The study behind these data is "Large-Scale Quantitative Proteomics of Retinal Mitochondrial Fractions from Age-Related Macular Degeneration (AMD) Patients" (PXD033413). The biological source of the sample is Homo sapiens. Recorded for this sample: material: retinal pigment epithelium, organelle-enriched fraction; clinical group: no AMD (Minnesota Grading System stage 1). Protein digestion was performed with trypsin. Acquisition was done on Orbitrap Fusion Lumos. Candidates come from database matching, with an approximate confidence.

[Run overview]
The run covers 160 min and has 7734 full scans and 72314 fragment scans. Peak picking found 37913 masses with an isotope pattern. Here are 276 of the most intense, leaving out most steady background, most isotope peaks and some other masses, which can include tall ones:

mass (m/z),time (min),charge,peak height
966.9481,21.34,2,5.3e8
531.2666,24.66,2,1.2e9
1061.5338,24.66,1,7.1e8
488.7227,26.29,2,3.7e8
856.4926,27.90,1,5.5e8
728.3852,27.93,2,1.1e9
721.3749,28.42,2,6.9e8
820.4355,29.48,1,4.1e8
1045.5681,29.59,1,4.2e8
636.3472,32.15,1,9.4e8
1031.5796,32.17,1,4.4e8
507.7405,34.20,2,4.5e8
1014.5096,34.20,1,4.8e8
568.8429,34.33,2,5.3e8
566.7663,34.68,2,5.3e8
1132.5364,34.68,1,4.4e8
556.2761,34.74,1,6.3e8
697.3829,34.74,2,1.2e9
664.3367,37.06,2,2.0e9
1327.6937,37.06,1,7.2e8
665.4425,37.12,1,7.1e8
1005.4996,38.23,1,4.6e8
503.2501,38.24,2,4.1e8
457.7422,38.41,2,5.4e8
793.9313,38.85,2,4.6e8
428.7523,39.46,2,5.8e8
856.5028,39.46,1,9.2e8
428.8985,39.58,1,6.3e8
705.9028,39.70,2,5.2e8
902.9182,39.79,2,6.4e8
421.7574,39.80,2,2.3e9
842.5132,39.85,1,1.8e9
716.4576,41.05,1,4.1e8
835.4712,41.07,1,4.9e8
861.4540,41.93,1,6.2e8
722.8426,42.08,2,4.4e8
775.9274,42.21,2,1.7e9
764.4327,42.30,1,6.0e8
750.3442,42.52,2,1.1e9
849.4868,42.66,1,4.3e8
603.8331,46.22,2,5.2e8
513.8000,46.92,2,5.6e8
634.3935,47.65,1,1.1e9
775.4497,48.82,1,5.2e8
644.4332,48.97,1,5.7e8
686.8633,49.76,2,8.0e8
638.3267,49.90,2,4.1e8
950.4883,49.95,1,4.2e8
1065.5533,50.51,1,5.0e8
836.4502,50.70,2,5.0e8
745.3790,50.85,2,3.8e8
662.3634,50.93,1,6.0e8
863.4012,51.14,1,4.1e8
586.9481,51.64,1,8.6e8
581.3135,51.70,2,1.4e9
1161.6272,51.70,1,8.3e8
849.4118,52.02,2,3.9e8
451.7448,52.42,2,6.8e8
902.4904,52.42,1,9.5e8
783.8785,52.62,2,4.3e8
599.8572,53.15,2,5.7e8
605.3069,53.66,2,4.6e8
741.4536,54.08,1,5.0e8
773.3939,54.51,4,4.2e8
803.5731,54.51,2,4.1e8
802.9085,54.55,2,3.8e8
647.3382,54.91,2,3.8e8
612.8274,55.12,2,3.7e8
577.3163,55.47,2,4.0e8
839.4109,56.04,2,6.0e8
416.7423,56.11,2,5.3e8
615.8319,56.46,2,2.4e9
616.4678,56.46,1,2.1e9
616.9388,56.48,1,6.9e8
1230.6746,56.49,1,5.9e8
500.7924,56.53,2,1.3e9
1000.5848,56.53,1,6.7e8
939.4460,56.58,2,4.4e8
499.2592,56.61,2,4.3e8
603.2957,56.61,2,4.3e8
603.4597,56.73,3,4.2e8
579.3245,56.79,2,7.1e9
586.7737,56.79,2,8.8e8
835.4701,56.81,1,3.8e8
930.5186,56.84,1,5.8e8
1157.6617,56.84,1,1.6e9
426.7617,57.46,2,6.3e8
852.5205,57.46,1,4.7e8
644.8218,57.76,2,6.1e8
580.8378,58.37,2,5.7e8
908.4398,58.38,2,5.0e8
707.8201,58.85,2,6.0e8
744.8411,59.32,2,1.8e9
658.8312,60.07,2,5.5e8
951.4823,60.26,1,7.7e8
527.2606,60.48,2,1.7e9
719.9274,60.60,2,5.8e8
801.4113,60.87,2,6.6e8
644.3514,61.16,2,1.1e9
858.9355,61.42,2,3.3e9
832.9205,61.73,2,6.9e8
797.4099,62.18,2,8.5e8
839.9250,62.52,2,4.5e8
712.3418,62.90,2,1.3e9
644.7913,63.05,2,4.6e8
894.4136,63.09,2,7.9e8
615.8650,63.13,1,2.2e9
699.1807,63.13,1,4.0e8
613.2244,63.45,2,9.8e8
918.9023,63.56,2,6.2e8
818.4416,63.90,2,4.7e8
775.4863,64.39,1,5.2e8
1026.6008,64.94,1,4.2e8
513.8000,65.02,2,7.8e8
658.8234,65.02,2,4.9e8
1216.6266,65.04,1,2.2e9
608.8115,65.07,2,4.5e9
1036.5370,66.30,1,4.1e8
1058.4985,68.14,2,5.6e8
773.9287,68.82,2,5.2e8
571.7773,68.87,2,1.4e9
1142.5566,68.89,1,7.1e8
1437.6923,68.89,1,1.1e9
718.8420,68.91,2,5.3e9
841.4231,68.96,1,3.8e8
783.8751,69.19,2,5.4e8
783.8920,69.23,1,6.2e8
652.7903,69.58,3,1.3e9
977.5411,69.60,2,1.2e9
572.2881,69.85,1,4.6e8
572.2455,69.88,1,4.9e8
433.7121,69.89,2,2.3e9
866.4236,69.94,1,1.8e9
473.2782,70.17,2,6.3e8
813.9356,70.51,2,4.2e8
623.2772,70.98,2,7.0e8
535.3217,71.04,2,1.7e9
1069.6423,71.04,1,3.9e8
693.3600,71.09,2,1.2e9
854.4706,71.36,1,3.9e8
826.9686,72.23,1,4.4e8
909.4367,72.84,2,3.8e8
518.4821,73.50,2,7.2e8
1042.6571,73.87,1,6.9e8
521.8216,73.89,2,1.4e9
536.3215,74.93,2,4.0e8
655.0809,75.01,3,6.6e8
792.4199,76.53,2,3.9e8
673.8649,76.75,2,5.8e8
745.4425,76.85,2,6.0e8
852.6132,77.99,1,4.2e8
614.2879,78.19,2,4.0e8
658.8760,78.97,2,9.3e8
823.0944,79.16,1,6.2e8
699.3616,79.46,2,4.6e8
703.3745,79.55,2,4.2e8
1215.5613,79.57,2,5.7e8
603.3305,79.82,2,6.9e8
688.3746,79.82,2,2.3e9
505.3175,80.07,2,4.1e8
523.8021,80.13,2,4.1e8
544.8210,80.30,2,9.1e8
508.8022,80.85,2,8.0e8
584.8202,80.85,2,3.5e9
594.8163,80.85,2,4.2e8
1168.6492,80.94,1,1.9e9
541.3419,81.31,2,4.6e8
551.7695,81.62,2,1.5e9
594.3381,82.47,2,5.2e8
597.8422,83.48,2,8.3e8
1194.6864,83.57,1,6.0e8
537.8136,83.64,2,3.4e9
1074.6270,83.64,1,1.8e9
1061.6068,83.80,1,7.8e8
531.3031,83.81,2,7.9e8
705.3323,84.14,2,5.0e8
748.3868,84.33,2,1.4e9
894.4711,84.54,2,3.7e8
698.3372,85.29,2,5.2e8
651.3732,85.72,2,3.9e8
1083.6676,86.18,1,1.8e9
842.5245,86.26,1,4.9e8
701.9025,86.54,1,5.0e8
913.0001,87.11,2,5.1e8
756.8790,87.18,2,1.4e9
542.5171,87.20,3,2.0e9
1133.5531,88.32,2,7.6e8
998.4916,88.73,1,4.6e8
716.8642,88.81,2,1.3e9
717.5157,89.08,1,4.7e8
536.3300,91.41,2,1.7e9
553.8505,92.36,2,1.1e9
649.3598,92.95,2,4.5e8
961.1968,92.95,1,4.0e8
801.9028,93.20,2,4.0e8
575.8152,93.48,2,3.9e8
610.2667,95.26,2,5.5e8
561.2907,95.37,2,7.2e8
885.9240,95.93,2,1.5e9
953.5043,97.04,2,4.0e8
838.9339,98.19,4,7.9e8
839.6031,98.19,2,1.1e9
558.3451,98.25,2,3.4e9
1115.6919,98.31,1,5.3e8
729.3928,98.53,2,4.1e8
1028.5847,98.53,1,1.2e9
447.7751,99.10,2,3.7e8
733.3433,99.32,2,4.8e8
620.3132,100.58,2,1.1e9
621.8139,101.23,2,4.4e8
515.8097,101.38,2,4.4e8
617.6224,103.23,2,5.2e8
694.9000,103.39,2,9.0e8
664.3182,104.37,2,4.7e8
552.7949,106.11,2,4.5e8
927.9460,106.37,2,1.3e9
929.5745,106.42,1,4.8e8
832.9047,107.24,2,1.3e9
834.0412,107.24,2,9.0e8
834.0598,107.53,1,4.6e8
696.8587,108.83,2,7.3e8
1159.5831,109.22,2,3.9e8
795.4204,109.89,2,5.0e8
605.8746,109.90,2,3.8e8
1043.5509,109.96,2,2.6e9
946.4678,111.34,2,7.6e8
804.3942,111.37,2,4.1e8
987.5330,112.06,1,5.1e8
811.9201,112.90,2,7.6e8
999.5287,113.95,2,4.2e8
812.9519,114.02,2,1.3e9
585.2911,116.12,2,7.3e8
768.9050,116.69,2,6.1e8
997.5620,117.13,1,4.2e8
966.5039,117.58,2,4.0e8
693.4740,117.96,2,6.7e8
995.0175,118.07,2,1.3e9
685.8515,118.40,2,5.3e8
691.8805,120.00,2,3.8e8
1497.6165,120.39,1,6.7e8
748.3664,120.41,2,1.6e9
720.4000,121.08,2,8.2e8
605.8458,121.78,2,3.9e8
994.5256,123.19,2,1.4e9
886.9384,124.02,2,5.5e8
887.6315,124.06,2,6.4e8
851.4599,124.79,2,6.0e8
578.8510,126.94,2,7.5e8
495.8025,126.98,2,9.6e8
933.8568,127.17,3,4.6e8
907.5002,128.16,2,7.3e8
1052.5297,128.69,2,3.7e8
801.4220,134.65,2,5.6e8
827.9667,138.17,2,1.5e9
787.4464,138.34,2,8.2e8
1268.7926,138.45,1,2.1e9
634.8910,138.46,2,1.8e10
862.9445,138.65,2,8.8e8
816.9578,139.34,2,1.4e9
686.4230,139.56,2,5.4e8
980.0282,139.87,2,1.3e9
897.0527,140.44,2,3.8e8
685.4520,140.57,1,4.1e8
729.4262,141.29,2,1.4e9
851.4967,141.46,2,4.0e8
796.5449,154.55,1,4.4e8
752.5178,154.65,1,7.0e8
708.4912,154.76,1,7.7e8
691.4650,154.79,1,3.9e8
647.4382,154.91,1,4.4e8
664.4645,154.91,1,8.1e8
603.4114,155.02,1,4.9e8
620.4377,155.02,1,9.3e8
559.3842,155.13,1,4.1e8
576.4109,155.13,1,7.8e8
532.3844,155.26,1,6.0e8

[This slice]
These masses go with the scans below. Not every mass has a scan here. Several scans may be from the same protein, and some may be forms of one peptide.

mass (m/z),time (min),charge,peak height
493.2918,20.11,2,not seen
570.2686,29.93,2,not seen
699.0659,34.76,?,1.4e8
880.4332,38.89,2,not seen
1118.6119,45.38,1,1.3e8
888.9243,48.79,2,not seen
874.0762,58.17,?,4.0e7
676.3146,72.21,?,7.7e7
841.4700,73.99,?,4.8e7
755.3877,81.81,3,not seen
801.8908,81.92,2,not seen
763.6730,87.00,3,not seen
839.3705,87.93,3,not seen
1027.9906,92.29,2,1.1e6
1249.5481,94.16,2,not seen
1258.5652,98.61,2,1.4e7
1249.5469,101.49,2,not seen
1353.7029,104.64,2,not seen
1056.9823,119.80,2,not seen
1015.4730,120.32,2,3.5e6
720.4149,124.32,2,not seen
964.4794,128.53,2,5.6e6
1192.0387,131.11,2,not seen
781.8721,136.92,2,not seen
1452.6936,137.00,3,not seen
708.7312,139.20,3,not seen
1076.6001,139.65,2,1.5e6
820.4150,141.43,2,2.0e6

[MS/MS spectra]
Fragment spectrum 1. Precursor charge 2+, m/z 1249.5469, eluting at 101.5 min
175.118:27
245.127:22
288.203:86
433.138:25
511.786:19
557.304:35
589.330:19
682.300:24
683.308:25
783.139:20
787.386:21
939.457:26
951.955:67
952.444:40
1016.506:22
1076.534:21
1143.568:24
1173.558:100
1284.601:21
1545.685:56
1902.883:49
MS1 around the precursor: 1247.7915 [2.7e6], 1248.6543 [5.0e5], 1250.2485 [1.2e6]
Assignments:
- y1+, 175.118
- PF internal, 245.127
- y2+, 288.203
- b4+, 433.138
- y5+, 557.304
- y9+, 939.457
- y18++, 951.955
- y11+, 1173.558
- y12-H2O+, 1284.601
- y15+, 1545.685
- y18+, 1902.883
Top hit: DGMEYPFIGEGEPHVD[Dehydrated]GEPGDLR (prob. 35%)
Protein: DnaJ homolog subfamily B member 11 (DNAJB11, Q9UBS4), if the peptide is right

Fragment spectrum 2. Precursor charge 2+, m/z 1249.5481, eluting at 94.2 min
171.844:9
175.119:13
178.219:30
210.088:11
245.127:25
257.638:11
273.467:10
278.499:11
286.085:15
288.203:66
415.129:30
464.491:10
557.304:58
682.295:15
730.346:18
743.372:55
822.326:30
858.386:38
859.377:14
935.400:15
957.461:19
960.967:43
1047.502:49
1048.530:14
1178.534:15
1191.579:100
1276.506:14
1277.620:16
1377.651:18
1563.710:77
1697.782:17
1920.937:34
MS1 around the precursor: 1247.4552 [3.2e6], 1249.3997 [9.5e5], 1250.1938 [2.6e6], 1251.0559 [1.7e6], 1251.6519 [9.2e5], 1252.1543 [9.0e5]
Assignments:
- y1+, 175.119
- PF internal, 245.127
- b3+, 286.085
- y2+, 288.203
- b4+, 415.129
- y5+, 557.304
- y7+, 743.372
- b7+, 822.326
- y8+, 858.386
- b8+, 935.400
- y9+, 957.461
- y18++, 960.967
- y11+, 1191.579
- y13+, 1377.651
- y15+, 1563.710
- y18+, 1920.937
Top hit: D[Dehydrated]GMEYPFIGEGEPHVDGEPGDLR (prob. 85%)
Protein: DnaJ homolog subfamily B member 11 (DNAJB11, Q9UBS4)

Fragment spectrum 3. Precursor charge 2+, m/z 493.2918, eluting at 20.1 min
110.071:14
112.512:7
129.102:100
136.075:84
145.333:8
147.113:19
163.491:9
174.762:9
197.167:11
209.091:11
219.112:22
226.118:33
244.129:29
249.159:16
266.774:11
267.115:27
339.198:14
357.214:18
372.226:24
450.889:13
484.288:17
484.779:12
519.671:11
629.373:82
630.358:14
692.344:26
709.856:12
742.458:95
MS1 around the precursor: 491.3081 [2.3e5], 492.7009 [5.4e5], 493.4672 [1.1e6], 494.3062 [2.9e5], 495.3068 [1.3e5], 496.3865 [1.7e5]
Assignments:
- y1-H2O+, 129.102
- y1+, 147.113
- b2-H2O+, 226.118
- b2+, 244.129
- b3+, 357.214
- y4+, 372.226
- p-H2O++, 484.288
- p-NH3++, 484.779
- y6+, 629.373
- y7+, 742.458
Top hit: DKITRPGAK (prob. 99%)
Protein: DnaJ homolog subfamily B member 11 (DNAJB11, Q9UBS4)

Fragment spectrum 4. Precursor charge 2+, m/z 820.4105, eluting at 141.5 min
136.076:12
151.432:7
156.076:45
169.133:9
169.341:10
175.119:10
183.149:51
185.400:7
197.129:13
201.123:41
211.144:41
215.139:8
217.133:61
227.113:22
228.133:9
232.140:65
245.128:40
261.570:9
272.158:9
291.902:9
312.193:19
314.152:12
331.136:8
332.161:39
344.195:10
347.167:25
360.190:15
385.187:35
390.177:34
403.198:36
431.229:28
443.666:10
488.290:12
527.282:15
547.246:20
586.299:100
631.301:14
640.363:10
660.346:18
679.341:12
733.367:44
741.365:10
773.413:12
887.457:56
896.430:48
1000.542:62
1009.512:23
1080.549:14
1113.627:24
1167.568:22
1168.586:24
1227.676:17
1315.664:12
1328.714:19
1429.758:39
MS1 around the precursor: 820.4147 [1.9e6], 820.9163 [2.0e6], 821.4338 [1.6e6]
Assignments:
- imm Y, 136.076
- y1+, 156.076
- a2+, 201.123
- y2+, 227.113
- SAI internal, 272.158
- PFS-H2O internal, 314.152
- PFS internal, 332.161
- FPV internal, 344.195
- PVY internal, 360.190
- y3+, 390.177
- PFSA internal, 403.198
- PVYA internal, 431.229
- y5+, 586.299
- b6+, 631.301
- PFSAIY internal, 679.341
- y6+, 733.367
- y7+, 896.430
- y8+, 1009.512
- y9+, 1080.549
Top hit: DIPFSAIYFPVYAH (prob. 99%)
Protein: Electrogenic aspartate/glutamate antiporter SLC25A12, mitochondrial (SLC25A12, O75746)

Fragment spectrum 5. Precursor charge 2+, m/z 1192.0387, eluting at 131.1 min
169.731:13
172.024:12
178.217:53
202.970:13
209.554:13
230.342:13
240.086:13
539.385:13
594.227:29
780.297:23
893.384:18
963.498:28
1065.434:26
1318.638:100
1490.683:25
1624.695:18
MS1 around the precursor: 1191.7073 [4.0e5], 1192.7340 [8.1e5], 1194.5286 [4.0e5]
Assignments:
- b6+, 594.227
- b7+, 780.297
- b8+, 893.384
- y8+, 963.498
- b10+, 1065.434
- y11+, 1318.638
- y13+, 1490.683
Top hit: [Glu->pyro-Glu]-ESGHSNWLGDPEEPLTGFSWR (prob. 30%)
Protein: Atlastin-3 (ATL3, Q6DD88), if the peptide is right

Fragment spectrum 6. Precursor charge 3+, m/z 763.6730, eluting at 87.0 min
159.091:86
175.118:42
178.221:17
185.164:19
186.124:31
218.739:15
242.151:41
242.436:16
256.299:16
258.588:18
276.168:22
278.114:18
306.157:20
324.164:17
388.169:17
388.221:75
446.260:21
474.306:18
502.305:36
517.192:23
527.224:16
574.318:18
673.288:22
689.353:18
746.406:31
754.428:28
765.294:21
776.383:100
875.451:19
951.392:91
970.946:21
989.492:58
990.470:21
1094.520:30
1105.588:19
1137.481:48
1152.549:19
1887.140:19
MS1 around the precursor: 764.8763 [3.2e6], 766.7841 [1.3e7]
Assignments:
- imm W, 159.091
- YN internal, 278.114
- b3-H2O+, 306.157
- b3+, 324.164
- y4+, 446.260
- y5+, 574.318
- b6+, 673.288
- y6+, 689.353
- y7+, 776.383
- y8+, 875.451
- b8+, 951.392
- y9+, 989.492
- b9+, 1137.481
- y10+, 1152.549
Top hit: SVHSFDYDWYNVSDQADLK (prob. 99%)
Protein: Integral membrane protein GPR137B (GPR137B, O60478)

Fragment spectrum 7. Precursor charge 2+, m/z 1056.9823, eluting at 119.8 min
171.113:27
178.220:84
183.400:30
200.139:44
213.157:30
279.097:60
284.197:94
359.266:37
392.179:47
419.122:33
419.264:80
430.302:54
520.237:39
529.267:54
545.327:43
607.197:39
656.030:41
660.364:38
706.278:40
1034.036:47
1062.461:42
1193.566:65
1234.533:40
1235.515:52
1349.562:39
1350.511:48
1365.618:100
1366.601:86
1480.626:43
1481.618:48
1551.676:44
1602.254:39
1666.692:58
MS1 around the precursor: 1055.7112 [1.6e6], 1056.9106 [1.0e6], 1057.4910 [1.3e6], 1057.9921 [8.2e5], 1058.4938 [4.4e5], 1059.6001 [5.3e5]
Assignments:
- b2+, 171.113
- b3+, 284.197
- y3+, 359.266
- IYD internal, 392.179
- y4+, 430.302
- y5+, 545.327
- y6+, 660.364
- y11+, 1193.566
- y13+, 1365.618
- y14+, 1480.626
- y14+ isotope, 1481.618
- y15+, 1551.676
- y16+, 1666.692
Top hit: LGIYDADGDGDFDVDDAKVL (prob. 99%)
Protein: Aspartyl/asparaginyl beta-hydroxylase (ASPH, Q12797)

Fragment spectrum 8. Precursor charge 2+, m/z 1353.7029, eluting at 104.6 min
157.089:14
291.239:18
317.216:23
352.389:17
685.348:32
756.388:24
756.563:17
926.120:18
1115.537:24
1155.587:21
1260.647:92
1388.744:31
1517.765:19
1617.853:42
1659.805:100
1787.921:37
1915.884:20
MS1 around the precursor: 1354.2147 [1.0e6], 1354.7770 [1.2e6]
Assignments:
- y3+, 317.216
- b6+, 685.348
- b7+, 756.388
- y12+, 1260.647
- y13+, 1388.744
- y15+, 1617.853
Top hit: SLQENIAYGLTQKPTMEEITAAAVK (prob. 90%)
Protein: Antigen peptide transporter 1 (TAP1, Q03518)

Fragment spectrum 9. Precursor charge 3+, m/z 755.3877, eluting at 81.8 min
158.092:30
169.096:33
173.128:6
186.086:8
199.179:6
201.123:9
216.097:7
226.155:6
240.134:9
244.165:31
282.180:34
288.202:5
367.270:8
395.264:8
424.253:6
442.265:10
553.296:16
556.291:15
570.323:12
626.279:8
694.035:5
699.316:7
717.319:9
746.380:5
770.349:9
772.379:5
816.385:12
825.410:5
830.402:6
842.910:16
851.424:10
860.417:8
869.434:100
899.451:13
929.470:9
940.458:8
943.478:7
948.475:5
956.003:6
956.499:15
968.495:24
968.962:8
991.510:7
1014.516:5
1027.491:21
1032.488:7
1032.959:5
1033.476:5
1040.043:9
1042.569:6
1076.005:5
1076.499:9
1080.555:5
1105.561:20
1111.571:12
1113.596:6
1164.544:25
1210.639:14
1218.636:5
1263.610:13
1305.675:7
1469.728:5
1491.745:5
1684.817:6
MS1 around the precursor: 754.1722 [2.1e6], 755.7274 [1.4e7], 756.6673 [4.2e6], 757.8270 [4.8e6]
Assignments:
- a2+, 158.092
- AP internal, 169.096
- IS-CO internal, 173.128
- b2+, 186.086
- IS internal, 201.123
- y2-H2O+, 226.155
- APA internal, 240.134
- y2+, 244.165
- PAL internal, 282.180
- PALI internal, 395.264
- y4-H2O+, 424.253
- y4+, 442.265
- y5+, 570.323
- PSDQPT internal, 626.279
- y7+, 772.379
- y15++, 842.910
- y8-H2O+, 851.424
- y8+, 869.434
- y16++, 899.451
- y17++, 956.003
- y9+, 968.495
- y18++, 991.510
- y19++, 1040.043
- y10+, 1105.561
- y11+, 1218.636
- y12+, 1305.675
- y15+, 1684.817
Top hit: NAPALISEYSLHVPSDQPTPK (prob. 99%)
Protein: Inositol 1,4,5-trisphosphate receptor-interacting protein (ITPRIP, Q8IWB1)

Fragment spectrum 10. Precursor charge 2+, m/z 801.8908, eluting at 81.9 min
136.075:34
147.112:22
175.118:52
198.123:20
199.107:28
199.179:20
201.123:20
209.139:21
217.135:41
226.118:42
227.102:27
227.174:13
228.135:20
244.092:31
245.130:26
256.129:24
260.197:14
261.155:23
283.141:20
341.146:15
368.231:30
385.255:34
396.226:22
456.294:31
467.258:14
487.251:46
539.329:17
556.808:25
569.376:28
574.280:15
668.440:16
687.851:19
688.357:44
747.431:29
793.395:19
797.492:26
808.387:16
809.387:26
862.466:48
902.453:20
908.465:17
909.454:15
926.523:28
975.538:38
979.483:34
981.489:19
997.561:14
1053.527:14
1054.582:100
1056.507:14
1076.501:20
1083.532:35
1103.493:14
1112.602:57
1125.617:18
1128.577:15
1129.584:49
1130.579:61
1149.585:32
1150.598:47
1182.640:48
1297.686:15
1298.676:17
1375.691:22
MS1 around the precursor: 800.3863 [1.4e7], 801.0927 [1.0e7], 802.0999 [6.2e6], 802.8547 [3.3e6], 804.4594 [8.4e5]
Assignments:
- y1+, 175.118
- DGA internal, 244.092
- y3-NH3+, 368.231
- y3+, 385.255
- y4+, 456.294
- y5+, 569.376
- y6+, 668.440
- y7+, 797.492
- y8+, 926.523
- y9+, 997.561
- y10+, 1054.582
- y11+, 1125.617
- y12+, 1182.640
- y13+, 1297.686
Top hit: SSMDGAGAEEVLAPLR (prob. 99%)
Protein: Glycine--tRNA ligase (GARS1, P41250)

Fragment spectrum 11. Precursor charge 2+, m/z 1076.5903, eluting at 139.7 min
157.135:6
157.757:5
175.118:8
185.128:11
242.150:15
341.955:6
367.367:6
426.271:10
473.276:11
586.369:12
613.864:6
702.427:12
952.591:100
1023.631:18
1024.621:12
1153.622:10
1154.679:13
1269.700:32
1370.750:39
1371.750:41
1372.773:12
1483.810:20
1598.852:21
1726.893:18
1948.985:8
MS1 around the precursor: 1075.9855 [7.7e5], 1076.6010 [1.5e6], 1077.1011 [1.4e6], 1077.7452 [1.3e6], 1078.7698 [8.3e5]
Assignments:
- a2+, 157.135
- y1+, 175.118
- b2+, 185.128
- LQ internal, 242.150
- b4+, 426.271
- y4+, 473.276
- y5+, 586.369
- y9+, 952.591
- y10+, 1023.631
- y11+, 1154.679
- y12+, 1269.700
- y13+, 1370.750
- y13+ isotope, 1371.750
- y14+, 1483.810
- y15+, 1598.852
- y16+, 1726.893
Top hit: LALQQDLTS[Formyl]MAPGLVIQAVR (prob. 90%)
Protein: Erlin-2 (ERLIN2, O94905)

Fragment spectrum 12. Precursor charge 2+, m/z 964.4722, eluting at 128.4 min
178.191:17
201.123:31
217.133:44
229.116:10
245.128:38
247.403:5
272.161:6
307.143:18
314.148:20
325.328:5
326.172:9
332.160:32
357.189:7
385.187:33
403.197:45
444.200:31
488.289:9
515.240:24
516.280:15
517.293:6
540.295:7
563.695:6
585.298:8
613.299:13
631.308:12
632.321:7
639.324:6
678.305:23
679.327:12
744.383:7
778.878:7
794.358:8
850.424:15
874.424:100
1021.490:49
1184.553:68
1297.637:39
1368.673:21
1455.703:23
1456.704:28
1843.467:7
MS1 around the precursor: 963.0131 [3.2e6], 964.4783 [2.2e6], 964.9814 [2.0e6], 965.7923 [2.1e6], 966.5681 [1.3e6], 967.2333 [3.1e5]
Relative to scan 4, the neutral mass is about 288.12 Da heavier. Shared peaks include that scan's b6+. Moved by the same mass: that scan's y1+ to 444.200 (y3+ here), y2+ to 515.240 (y4+ here), y3+ to 678.305 (y5+ here), y5+ to 874.424 (y7+ here), y6+ to 1021.490 (y8+ here).
Assignments:
- a2+, 201.123
- PF-CO internal, 217.133
- b2+, 229.116
- PF internal, 245.128
- SAI internal, 272.161
- y2+, 307.143
- PFS-H2O internal, 314.148
- b3+, 326.172
- PFS internal, 332.160
- PFSA internal, 403.197
- y3+, 444.200
- y4+, 515.240
- PFSAI internal, 516.280
- b6-H2O+, 613.299
- b6+, 631.308
- y5+, 678.305
- b7+, 744.383
- y14++, 850.424
- y7+, 874.424
- y8+, 1021.490
- y9+, 1184.553
- y10+, 1297.637
- y11+, 1368.673
- y12+, 1455.703
- y12+ isotope, 1456.704
Top hit: DIPFSAIYFPVYAHC[Carbamidomethyl]K (prob. 99%)
Protein: Electrogenic aspartate/glutamate antiporter SLC25A12, mitochondrial (SLC25A12, O75746)

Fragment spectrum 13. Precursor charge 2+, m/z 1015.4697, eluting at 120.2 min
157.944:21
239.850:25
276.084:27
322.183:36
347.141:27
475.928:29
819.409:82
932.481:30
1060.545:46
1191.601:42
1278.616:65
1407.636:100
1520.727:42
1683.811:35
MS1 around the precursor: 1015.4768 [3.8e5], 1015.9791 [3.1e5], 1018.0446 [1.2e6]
Assignments:
- y2+, 322.183
- b3+, 347.141
- y7+, 819.409
- y8+, 932.481
- y9+, 1060.545
- y10+, 1191.601
- y11+, 1278.616
- y12+, 1407.636
- y13+, 1520.727
- y14+, 1683.811
Top hit: MSQYLESMQIGD[Dehydrated]TIEFR (prob. 60%) or MSQYLESMQIGDT[Dehydrated]IEFR (prob. 20%) or MSQYLESMQIGDTIE[Dehydrated]FR (prob. 5%)
Protein: NADH-cytochrome b5 reductase 3 (CYB5R3, P00387)

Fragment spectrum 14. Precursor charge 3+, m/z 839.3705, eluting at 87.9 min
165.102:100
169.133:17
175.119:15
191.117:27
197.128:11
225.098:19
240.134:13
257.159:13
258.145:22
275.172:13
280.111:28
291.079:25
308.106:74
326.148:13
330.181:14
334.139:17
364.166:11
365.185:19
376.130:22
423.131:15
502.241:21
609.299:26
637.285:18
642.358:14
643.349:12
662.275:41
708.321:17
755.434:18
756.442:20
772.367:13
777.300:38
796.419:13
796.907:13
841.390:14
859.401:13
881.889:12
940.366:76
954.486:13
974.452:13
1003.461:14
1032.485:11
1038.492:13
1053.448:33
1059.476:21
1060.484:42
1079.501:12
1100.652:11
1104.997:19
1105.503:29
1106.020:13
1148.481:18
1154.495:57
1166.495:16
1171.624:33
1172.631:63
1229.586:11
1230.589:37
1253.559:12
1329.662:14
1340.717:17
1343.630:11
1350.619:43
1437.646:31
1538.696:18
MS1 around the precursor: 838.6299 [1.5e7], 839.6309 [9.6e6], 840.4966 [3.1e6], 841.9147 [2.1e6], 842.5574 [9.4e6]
Assignments:
- a2+, 280.111
- b2+, 308.106
- SHT internal, 326.148
- FDA internal, 334.139
- y3+, 365.185
- C[Carbamidomethyl]FD internal, 423.131
- y4+, 502.241
- y5+, 662.275
- y6+, 777.300
- y15++, 881.889
- y7+, 940.366
- y8+, 1053.448
- y19++, 1104.997
- y19++ isotope, 1105.503
- b10-H2O+, 1148.481
- y9+, 1154.495
- b10+, 1166.495
- y10+, 1253.559
- y11+, 1350.619
- y12+, 1437.646
- y13+, 1538.696
Top hit: FC[Carbamidomethyl]FDAISHTSPVTLYDC[Carbamidomethyl]HSMK (prob. 99%)
Protein: Polypeptide N-acetylgalactosaminyltransferase 10 (GALNT10, Q86SR1)

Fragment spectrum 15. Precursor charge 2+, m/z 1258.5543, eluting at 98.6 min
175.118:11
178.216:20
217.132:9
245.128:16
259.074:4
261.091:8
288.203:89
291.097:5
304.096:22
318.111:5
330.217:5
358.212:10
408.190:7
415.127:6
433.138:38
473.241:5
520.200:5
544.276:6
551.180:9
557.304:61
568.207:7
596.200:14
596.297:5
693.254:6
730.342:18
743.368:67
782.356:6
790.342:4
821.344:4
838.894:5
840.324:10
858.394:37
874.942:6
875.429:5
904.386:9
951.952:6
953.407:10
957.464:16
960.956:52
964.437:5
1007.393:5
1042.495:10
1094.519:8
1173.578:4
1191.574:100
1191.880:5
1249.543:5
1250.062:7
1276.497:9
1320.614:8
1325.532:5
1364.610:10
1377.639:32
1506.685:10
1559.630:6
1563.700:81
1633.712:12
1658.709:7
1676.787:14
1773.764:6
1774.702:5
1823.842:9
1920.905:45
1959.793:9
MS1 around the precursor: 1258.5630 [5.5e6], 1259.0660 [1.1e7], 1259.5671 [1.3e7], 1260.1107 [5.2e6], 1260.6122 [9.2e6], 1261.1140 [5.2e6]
Compared with scan 2, this peptide measures about 18.01 Da heavier. The peaks in common include that scan's y7+, y8+, y9+, y11+, y13+, y15+, y18+ and y18++. Shifted by that mass: that scan's b3+ to 304.096, b4+ to 433.138, b7+ to 840.324, b8+ to 953.407.
Assignments:
- y1+, 175.118
- PF-CO internal, 217.132
- PF internal, 245.128
- ME internal, 261.091
- y2+, 288.203
- b3+, 304.096
- GME internal, 318.111
- PFI internal, 358.212
- YPF internal, 408.190
- b4-H2O+, 415.127
- b4+, 433.138
- PFIGE internal, 544.276
- y5+, 557.304
- a5+, 568.207
- b5+, 596.200
- y11++, 596.297
- b6+, 693.254
- y7+, 743.368
- y15++, 782.356
- y16++, 838.894
- b7+, 840.324
- y8+, 858.394
- y18-H2O++, 951.952
- b8+, 953.407
- y9+, 957.464
- y18++, 960.956
- y19++, 1042.495
- y10+, 1094.519
- y11+, 1191.574
- p-H2O++, 1249.543
- y12+, 1320.614
- b12+, 1325.532
- y13+, 1377.639
- y14+, 1506.685
- b14+, 1559.630
- y15+, 1563.700
- b15+, 1658.709
- y16+, 1676.787
- y17+, 1823.842
- y18+, 1920.905
- b18+, 1959.793
Top hit: DGMEYPFIGEGEPHVDGEPGDLR (prob. 99%)
Protein: DnaJ homolog subfamily B member 11 (DNAJB11, Q9UBS4)

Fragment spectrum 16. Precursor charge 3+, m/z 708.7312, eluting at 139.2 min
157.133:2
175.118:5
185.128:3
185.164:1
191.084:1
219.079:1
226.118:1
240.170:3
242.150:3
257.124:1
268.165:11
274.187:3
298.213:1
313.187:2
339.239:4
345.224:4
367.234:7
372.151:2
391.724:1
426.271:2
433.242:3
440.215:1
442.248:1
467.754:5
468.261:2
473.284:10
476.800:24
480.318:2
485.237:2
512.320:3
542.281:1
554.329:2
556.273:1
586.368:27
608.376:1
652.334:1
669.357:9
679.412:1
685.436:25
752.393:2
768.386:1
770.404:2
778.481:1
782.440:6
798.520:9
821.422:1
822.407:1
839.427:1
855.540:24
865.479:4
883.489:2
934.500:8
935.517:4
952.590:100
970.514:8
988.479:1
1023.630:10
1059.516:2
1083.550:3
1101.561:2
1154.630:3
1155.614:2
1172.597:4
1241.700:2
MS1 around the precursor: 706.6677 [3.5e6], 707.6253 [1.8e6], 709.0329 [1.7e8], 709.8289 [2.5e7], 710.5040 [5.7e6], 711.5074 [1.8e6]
Against scan 11, the neutral mass is about 27.99 Da lighter. Shared peaks include scan 11's b2+, b4+, y1+, y4+, y5+, y9+ and y10+. Moved by the same mass: scan 11's y12+ to 1241.700.
Assignments:
- a2+, 157.133
- y1+, 175.118
- b2+, 185.128
- SM-CO internal, 191.084
- SM internal, 219.079
- APG internal, 226.118
- LQ internal, 242.150
- QQ internal, 257.124
- PGL internal, 268.165
- y2+, 274.187
- b3+, 298.213
- ALQ internal, 313.187
- y3+, 345.224
- PGLV internal, 367.234
- QQD internal, 372.151
- b4+, 426.271
- y4+, 473.284
- y9++, 476.800
- PGLVI internal, 480.318
- LQQD internal, 485.237
- y10++, 512.320
- b5+, 554.329
- y5+, 586.368
- PGLVIQ internal, 608.376
- b6-NH3+, 652.334
- b6+, 669.357
- y6+, 685.436
- b7+, 782.440
- y7+, 798.520
- y8+, 855.540
- b8-H2O+, 865.479
- b8+, 883.489
- y9+, 952.590
- b9+, 970.514
- y10+, 1023.630
- b10-H2O+, 1083.550
- b10+, 1101.561
- b11+, 1172.597
- y12+, 1241.700
Top hit: LALQQDLTSMAPGLVIQAVR (prob. 99%)
Protein: Erlin-2 (ERLIN2, O94905)

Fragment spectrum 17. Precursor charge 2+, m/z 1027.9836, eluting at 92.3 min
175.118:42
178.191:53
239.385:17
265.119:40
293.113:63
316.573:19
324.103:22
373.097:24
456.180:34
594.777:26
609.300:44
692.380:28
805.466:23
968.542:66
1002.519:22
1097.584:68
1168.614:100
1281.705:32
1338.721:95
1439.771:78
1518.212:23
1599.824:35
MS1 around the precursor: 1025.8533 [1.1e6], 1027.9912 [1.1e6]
Assignments:
- y1+, 175.118
- a2+, 265.119
- b2+, 293.113
- YC[Carbamidomethyl] internal, 324.103
- b3+, 456.180
- y5+, 692.380
- y6+, 805.466
- y7+, 968.542
- y8+, 1097.584
- y9+, 1168.614
- y10+, 1281.705
- y11+, 1338.721
- y12+, 1439.771
- y13+, 1599.824
Top hit: YEYC[Carbamidomethyl]TGLAEYLQFNKR (prob. 99%)
Protein: Platelet-activating factor acetylhydrolase 2, cytoplasmic (PAFAH2, Q99487)

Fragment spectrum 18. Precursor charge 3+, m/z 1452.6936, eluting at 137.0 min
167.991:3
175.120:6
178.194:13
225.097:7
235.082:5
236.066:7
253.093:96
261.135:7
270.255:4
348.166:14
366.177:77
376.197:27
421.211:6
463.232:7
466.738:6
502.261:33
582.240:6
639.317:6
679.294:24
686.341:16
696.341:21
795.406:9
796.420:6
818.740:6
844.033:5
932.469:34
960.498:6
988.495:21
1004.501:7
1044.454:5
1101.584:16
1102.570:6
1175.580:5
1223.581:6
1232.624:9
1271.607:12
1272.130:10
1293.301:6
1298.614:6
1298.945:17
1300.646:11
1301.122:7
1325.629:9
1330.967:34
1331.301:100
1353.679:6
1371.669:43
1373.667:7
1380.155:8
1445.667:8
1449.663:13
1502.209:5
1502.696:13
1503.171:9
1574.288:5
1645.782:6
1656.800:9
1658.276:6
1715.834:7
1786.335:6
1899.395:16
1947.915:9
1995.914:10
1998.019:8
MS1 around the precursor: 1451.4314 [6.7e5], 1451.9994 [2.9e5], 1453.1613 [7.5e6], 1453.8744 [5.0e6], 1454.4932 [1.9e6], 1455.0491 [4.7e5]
Assignments:
- y1+, 175.120
- a2+, 225.097
- b2-H2O+, 235.082
- b2+, 253.093
- b3-H2O+, 348.166
- b3+, 366.177
- PPPE internal, 421.211
- b4+, 463.232
- y8++, 466.738
- y4+, 502.261
- PPEEE internal, 582.240
- y5+, 639.317
- PPPEEE internal, 679.294
- y12++, 686.341
- y6+, 696.341
- y7+, 795.406
- y8+, 932.469
- b9+, 1044.454
- b21++, 1175.580
- y22++, 1271.607
- y35+++, 1330.967
- y35+++ isotope, 1331.301
- b12+, 1353.679
- y12+, 1371.669
- y24++, 1380.155
- y25++, 1445.667
- y26++, 1502.209
- y29++, 1656.800
- y15+, 1715.834
- y35++, 1995.914
Top hit: DHLPPPEEEPLVLMC[Carbamidomethyl]GPPPMIQYAC[Carbamidomethyl]LPNLDHVGHPTER (prob. 90%)
Protein: NADH-cytochrome b5 reductase 3 (CYB5R3, P00387)

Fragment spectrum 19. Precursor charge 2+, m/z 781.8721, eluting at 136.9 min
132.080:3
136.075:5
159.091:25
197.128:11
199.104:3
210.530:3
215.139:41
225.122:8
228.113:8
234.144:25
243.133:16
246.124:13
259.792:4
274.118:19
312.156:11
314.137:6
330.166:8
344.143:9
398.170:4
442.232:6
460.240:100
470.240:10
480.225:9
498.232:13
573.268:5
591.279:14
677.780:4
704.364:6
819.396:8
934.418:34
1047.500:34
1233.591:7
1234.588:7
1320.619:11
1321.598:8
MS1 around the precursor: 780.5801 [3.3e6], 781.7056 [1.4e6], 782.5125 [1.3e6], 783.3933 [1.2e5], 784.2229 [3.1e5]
Assignments:
- imm W, 159.091
- a2+, 215.139
- b2-H2O+, 225.122
- y2+, 234.144
- b2+, 243.133
- SW-CO internal, 246.124
- SW internal, 274.118
- b3-H2O+, 312.156
- PES internal, 314.137
- b3+, 330.166
- LDD internal, 344.143
- y4-H2O+, 442.232
- y4+, 460.240
- b4-H2O+, 498.232
- y5-H2O+, 573.268
- y5+, 591.279
- y6+, 704.364
- y7+, 819.396
- y8+, 934.418
- y9+, 1047.500
- y10+, 1233.591
- y10+ isotope, 1234.588
- y11+, 1320.619
Top hit: ELSWLDDLMPESK (prob. 99%)
Protein: Sodium-driven chloride bicarbonate exchanger (SLC4A10, Q6U841) (or a close relative)

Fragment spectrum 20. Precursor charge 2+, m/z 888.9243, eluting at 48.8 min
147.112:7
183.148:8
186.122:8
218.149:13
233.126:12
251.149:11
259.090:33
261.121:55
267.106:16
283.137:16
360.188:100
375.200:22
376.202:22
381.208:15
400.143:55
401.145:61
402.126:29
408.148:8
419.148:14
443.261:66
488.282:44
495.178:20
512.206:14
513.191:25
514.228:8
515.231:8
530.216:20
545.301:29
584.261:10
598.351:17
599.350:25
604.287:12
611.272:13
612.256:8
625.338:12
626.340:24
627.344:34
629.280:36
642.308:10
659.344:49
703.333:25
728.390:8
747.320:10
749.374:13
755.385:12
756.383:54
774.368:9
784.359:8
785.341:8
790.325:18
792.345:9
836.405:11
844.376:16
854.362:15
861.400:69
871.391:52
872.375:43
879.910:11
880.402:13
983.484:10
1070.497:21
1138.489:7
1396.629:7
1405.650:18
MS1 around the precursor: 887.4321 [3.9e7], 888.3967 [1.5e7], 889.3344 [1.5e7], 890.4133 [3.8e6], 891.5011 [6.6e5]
Assignments:
- y1+, 147.112
- y2+, 218.149
- b2+, 259.090
- y3+, 381.208
- y11++, 604.287
- y13++, 703.333
- y7+, 749.374
- y8+, 836.405
- p-H2O++, 879.910
- p-NH3++, 880.402
- y9+, 983.484
- y10+, 1070.497
- b13+, 1396.629
- y13+, 1405.650
Top hit: EEIPTHSFSPEAAYAK (prob. 90%)
Protein: Transmembrane protein 135 (TMEM135, Q86UB9)

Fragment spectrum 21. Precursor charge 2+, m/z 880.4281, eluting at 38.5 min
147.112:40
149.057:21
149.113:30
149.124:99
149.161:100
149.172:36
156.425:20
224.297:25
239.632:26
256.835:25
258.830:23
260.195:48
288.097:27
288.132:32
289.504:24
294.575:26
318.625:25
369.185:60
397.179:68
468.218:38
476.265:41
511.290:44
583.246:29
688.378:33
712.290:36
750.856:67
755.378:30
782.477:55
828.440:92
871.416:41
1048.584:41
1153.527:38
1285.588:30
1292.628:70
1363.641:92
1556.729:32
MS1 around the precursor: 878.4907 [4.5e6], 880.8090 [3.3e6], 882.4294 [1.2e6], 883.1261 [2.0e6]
Assignments:
- y1+, 147.112
- y2+, 260.195
- a4+, 369.185
- b4+, 397.179
- b5+, 468.218
- y4+, 476.265
- b6+, 583.246
- b7+, 712.290
- y13++, 750.856
- p-H2O++, 871.416
- y9+, 1048.584
- b11+, 1153.527
- y11+, 1292.628
Top hit: STAHADEKEALMSELK (prob. 99%)
Protein: Macrophage colony-stimulating factor 1 receptor (CSF1R, P07333)

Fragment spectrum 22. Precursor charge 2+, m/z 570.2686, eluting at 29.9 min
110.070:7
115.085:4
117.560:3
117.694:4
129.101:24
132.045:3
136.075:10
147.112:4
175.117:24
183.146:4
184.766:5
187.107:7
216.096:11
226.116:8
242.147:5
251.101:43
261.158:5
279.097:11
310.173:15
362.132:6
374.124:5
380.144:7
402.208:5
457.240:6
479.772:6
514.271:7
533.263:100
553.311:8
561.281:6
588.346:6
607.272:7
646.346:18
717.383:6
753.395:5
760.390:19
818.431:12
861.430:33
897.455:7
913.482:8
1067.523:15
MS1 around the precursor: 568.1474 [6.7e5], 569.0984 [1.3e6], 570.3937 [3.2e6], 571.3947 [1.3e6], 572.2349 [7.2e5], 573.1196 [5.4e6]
Assignments:
- imm Y, 136.075
- y1+, 175.117
- TN internal, 216.096
- a2+, 251.101
- b2+, 279.097
- b3-H2O+, 362.132
- b3+, 380.144
- y5+, 533.263
- b5+, 607.272
- y6+, 646.346
- y7+, 760.390
- y8+, 861.430
Top hit: DYTNLPSSSR (prob. 99%)
Protein: Macrophage colony-stimulating factor 1 receptor (CSF1R, P07333)

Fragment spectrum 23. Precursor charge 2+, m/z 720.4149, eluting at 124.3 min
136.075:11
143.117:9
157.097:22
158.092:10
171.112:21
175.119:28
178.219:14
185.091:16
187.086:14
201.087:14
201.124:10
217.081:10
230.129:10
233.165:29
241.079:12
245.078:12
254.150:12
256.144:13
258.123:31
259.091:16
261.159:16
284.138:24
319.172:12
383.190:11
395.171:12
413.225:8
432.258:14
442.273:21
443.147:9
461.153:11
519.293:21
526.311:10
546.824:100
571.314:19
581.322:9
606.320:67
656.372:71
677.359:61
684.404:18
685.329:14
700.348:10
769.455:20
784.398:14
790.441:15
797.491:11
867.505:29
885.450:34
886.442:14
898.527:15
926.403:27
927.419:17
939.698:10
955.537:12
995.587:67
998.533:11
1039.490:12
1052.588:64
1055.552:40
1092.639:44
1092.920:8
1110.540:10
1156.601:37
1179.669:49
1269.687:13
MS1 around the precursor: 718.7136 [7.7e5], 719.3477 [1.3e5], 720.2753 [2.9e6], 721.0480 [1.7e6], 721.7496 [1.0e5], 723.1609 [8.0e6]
Assignments:
- y1-NH3+, 158.092
- y1+, 175.119
- a2+, 233.165
- b2+, 261.159
- SPPT internal, 383.190
- y4+, 442.273
- y10++, 546.824
- y5+, 571.314
- y6+, 684.404
- y7+, 797.491
- y8+, 898.527
- y9+, 995.587
- y10+, 1092.639
- y11+, 1179.669
Top hit: FLSPPTLLEGPLR (prob. 99%)
Protein: Melanoma inhibitory activity protein 2 (MIA2, Q96PC5)

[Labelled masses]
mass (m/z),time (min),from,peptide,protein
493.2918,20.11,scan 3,DKITRPGAK,DNAJB11
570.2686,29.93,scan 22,DYTNLPSSSR,CSF1R
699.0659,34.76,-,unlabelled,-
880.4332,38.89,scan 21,STAHADEKEALMSELK,CSF1R
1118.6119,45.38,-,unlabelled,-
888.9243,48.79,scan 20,EEIPTHSFSPEAAYAK,TMEM135
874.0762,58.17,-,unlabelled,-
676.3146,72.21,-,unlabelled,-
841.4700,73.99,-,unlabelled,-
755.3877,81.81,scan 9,NAPALISEYSLHVPSDQPTPK,ITPRIP
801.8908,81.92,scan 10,SSMDGAGAEEVLAPLR,GARS1
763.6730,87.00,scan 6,SVHSFDYDWYNVSDQADLK,GPR137B
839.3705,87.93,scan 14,FC[Carbamidomethyl]FDAISHTSPVTLYDC[Carbamidomethyl]HSMK,GALNT10
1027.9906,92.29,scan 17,YEYC[Carbamidomethyl]TGLAEYLQFNKR,PAFAH2
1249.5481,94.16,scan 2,D[Dehydrated]GMEYPFIGEGEPHVDGEPGDLR,DNAJB11
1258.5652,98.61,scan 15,DGMEYPFIGEGEPHVDGEPGDLR,DNAJB11
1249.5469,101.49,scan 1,DGMEYPFIGEGEPHVD[Dehydrated]GEPGDLR (only a guess),"DNAJB11, if the peptide is right"
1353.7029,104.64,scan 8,SLQENIAYGLTQKPTMEEITAAAVK,TAP1
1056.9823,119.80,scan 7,LGIYDADGDGDFDVDDAKVL,ASPH
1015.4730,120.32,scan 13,MSQYLESMQIGD[Dehydrated]TIEFR (site uncertain),CYB5R3
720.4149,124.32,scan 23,FLSPPTLLEGPLR,MIA2
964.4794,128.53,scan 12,DIPFSAIYFPVYAHC[Carbamidomethyl]K,SLC25A12
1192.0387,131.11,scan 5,[Glu->pyro-Glu]-ESGHSNWLGDPEEPLTGFSWR (only a guess),"ATL3, if the peptide is right"
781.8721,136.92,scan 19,ELSWLDDLMPESK,SLC4A10 (or a close relative)
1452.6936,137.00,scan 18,DHLPPPEEEPLVLMC[Carbamidomethyl]GPPPMIQYAC[Carbamidomethyl]LPNLDHVGHPTER,CYB5R3
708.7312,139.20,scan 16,LALQQDLTSMAPGLVIQAVR,ERLIN2
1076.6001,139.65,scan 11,LALQQDLTS[Formyl]MAPGLVIQAVR,ERLIN2
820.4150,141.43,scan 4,DIPFSAIYFPVYAH,SLC25A12

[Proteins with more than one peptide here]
- Scans 2, 3 and 15: 2 peptides of DnaJ homolog subfamily B member 11 (DNAJB11, Q9UBS4). These scans cover residues 218-240 and 290-298 of its 358 residues. Scan 1 may belong here too.
- Scans 4 and 12: 2 peptides of Electrogenic aspartate/glutamate antiporter SLC25A12, mitochondrial (SLC25A12, O75746). These scans cover residues 491-506 of its 678 residues.
- Scans 13 and 18: 2 peptides of NADH-cytochrome b5 reductase 3 (CYB5R3, P00387). These scans cover residues 127-143 and 260-297 of its 301 residues.
- Scans 21 and 22: 2 peptides of Macrophage colony-stimulating factor 1 receptor (CSF1R, P07333). These scans cover residues 620-635 and 922-931 of its 972 residues.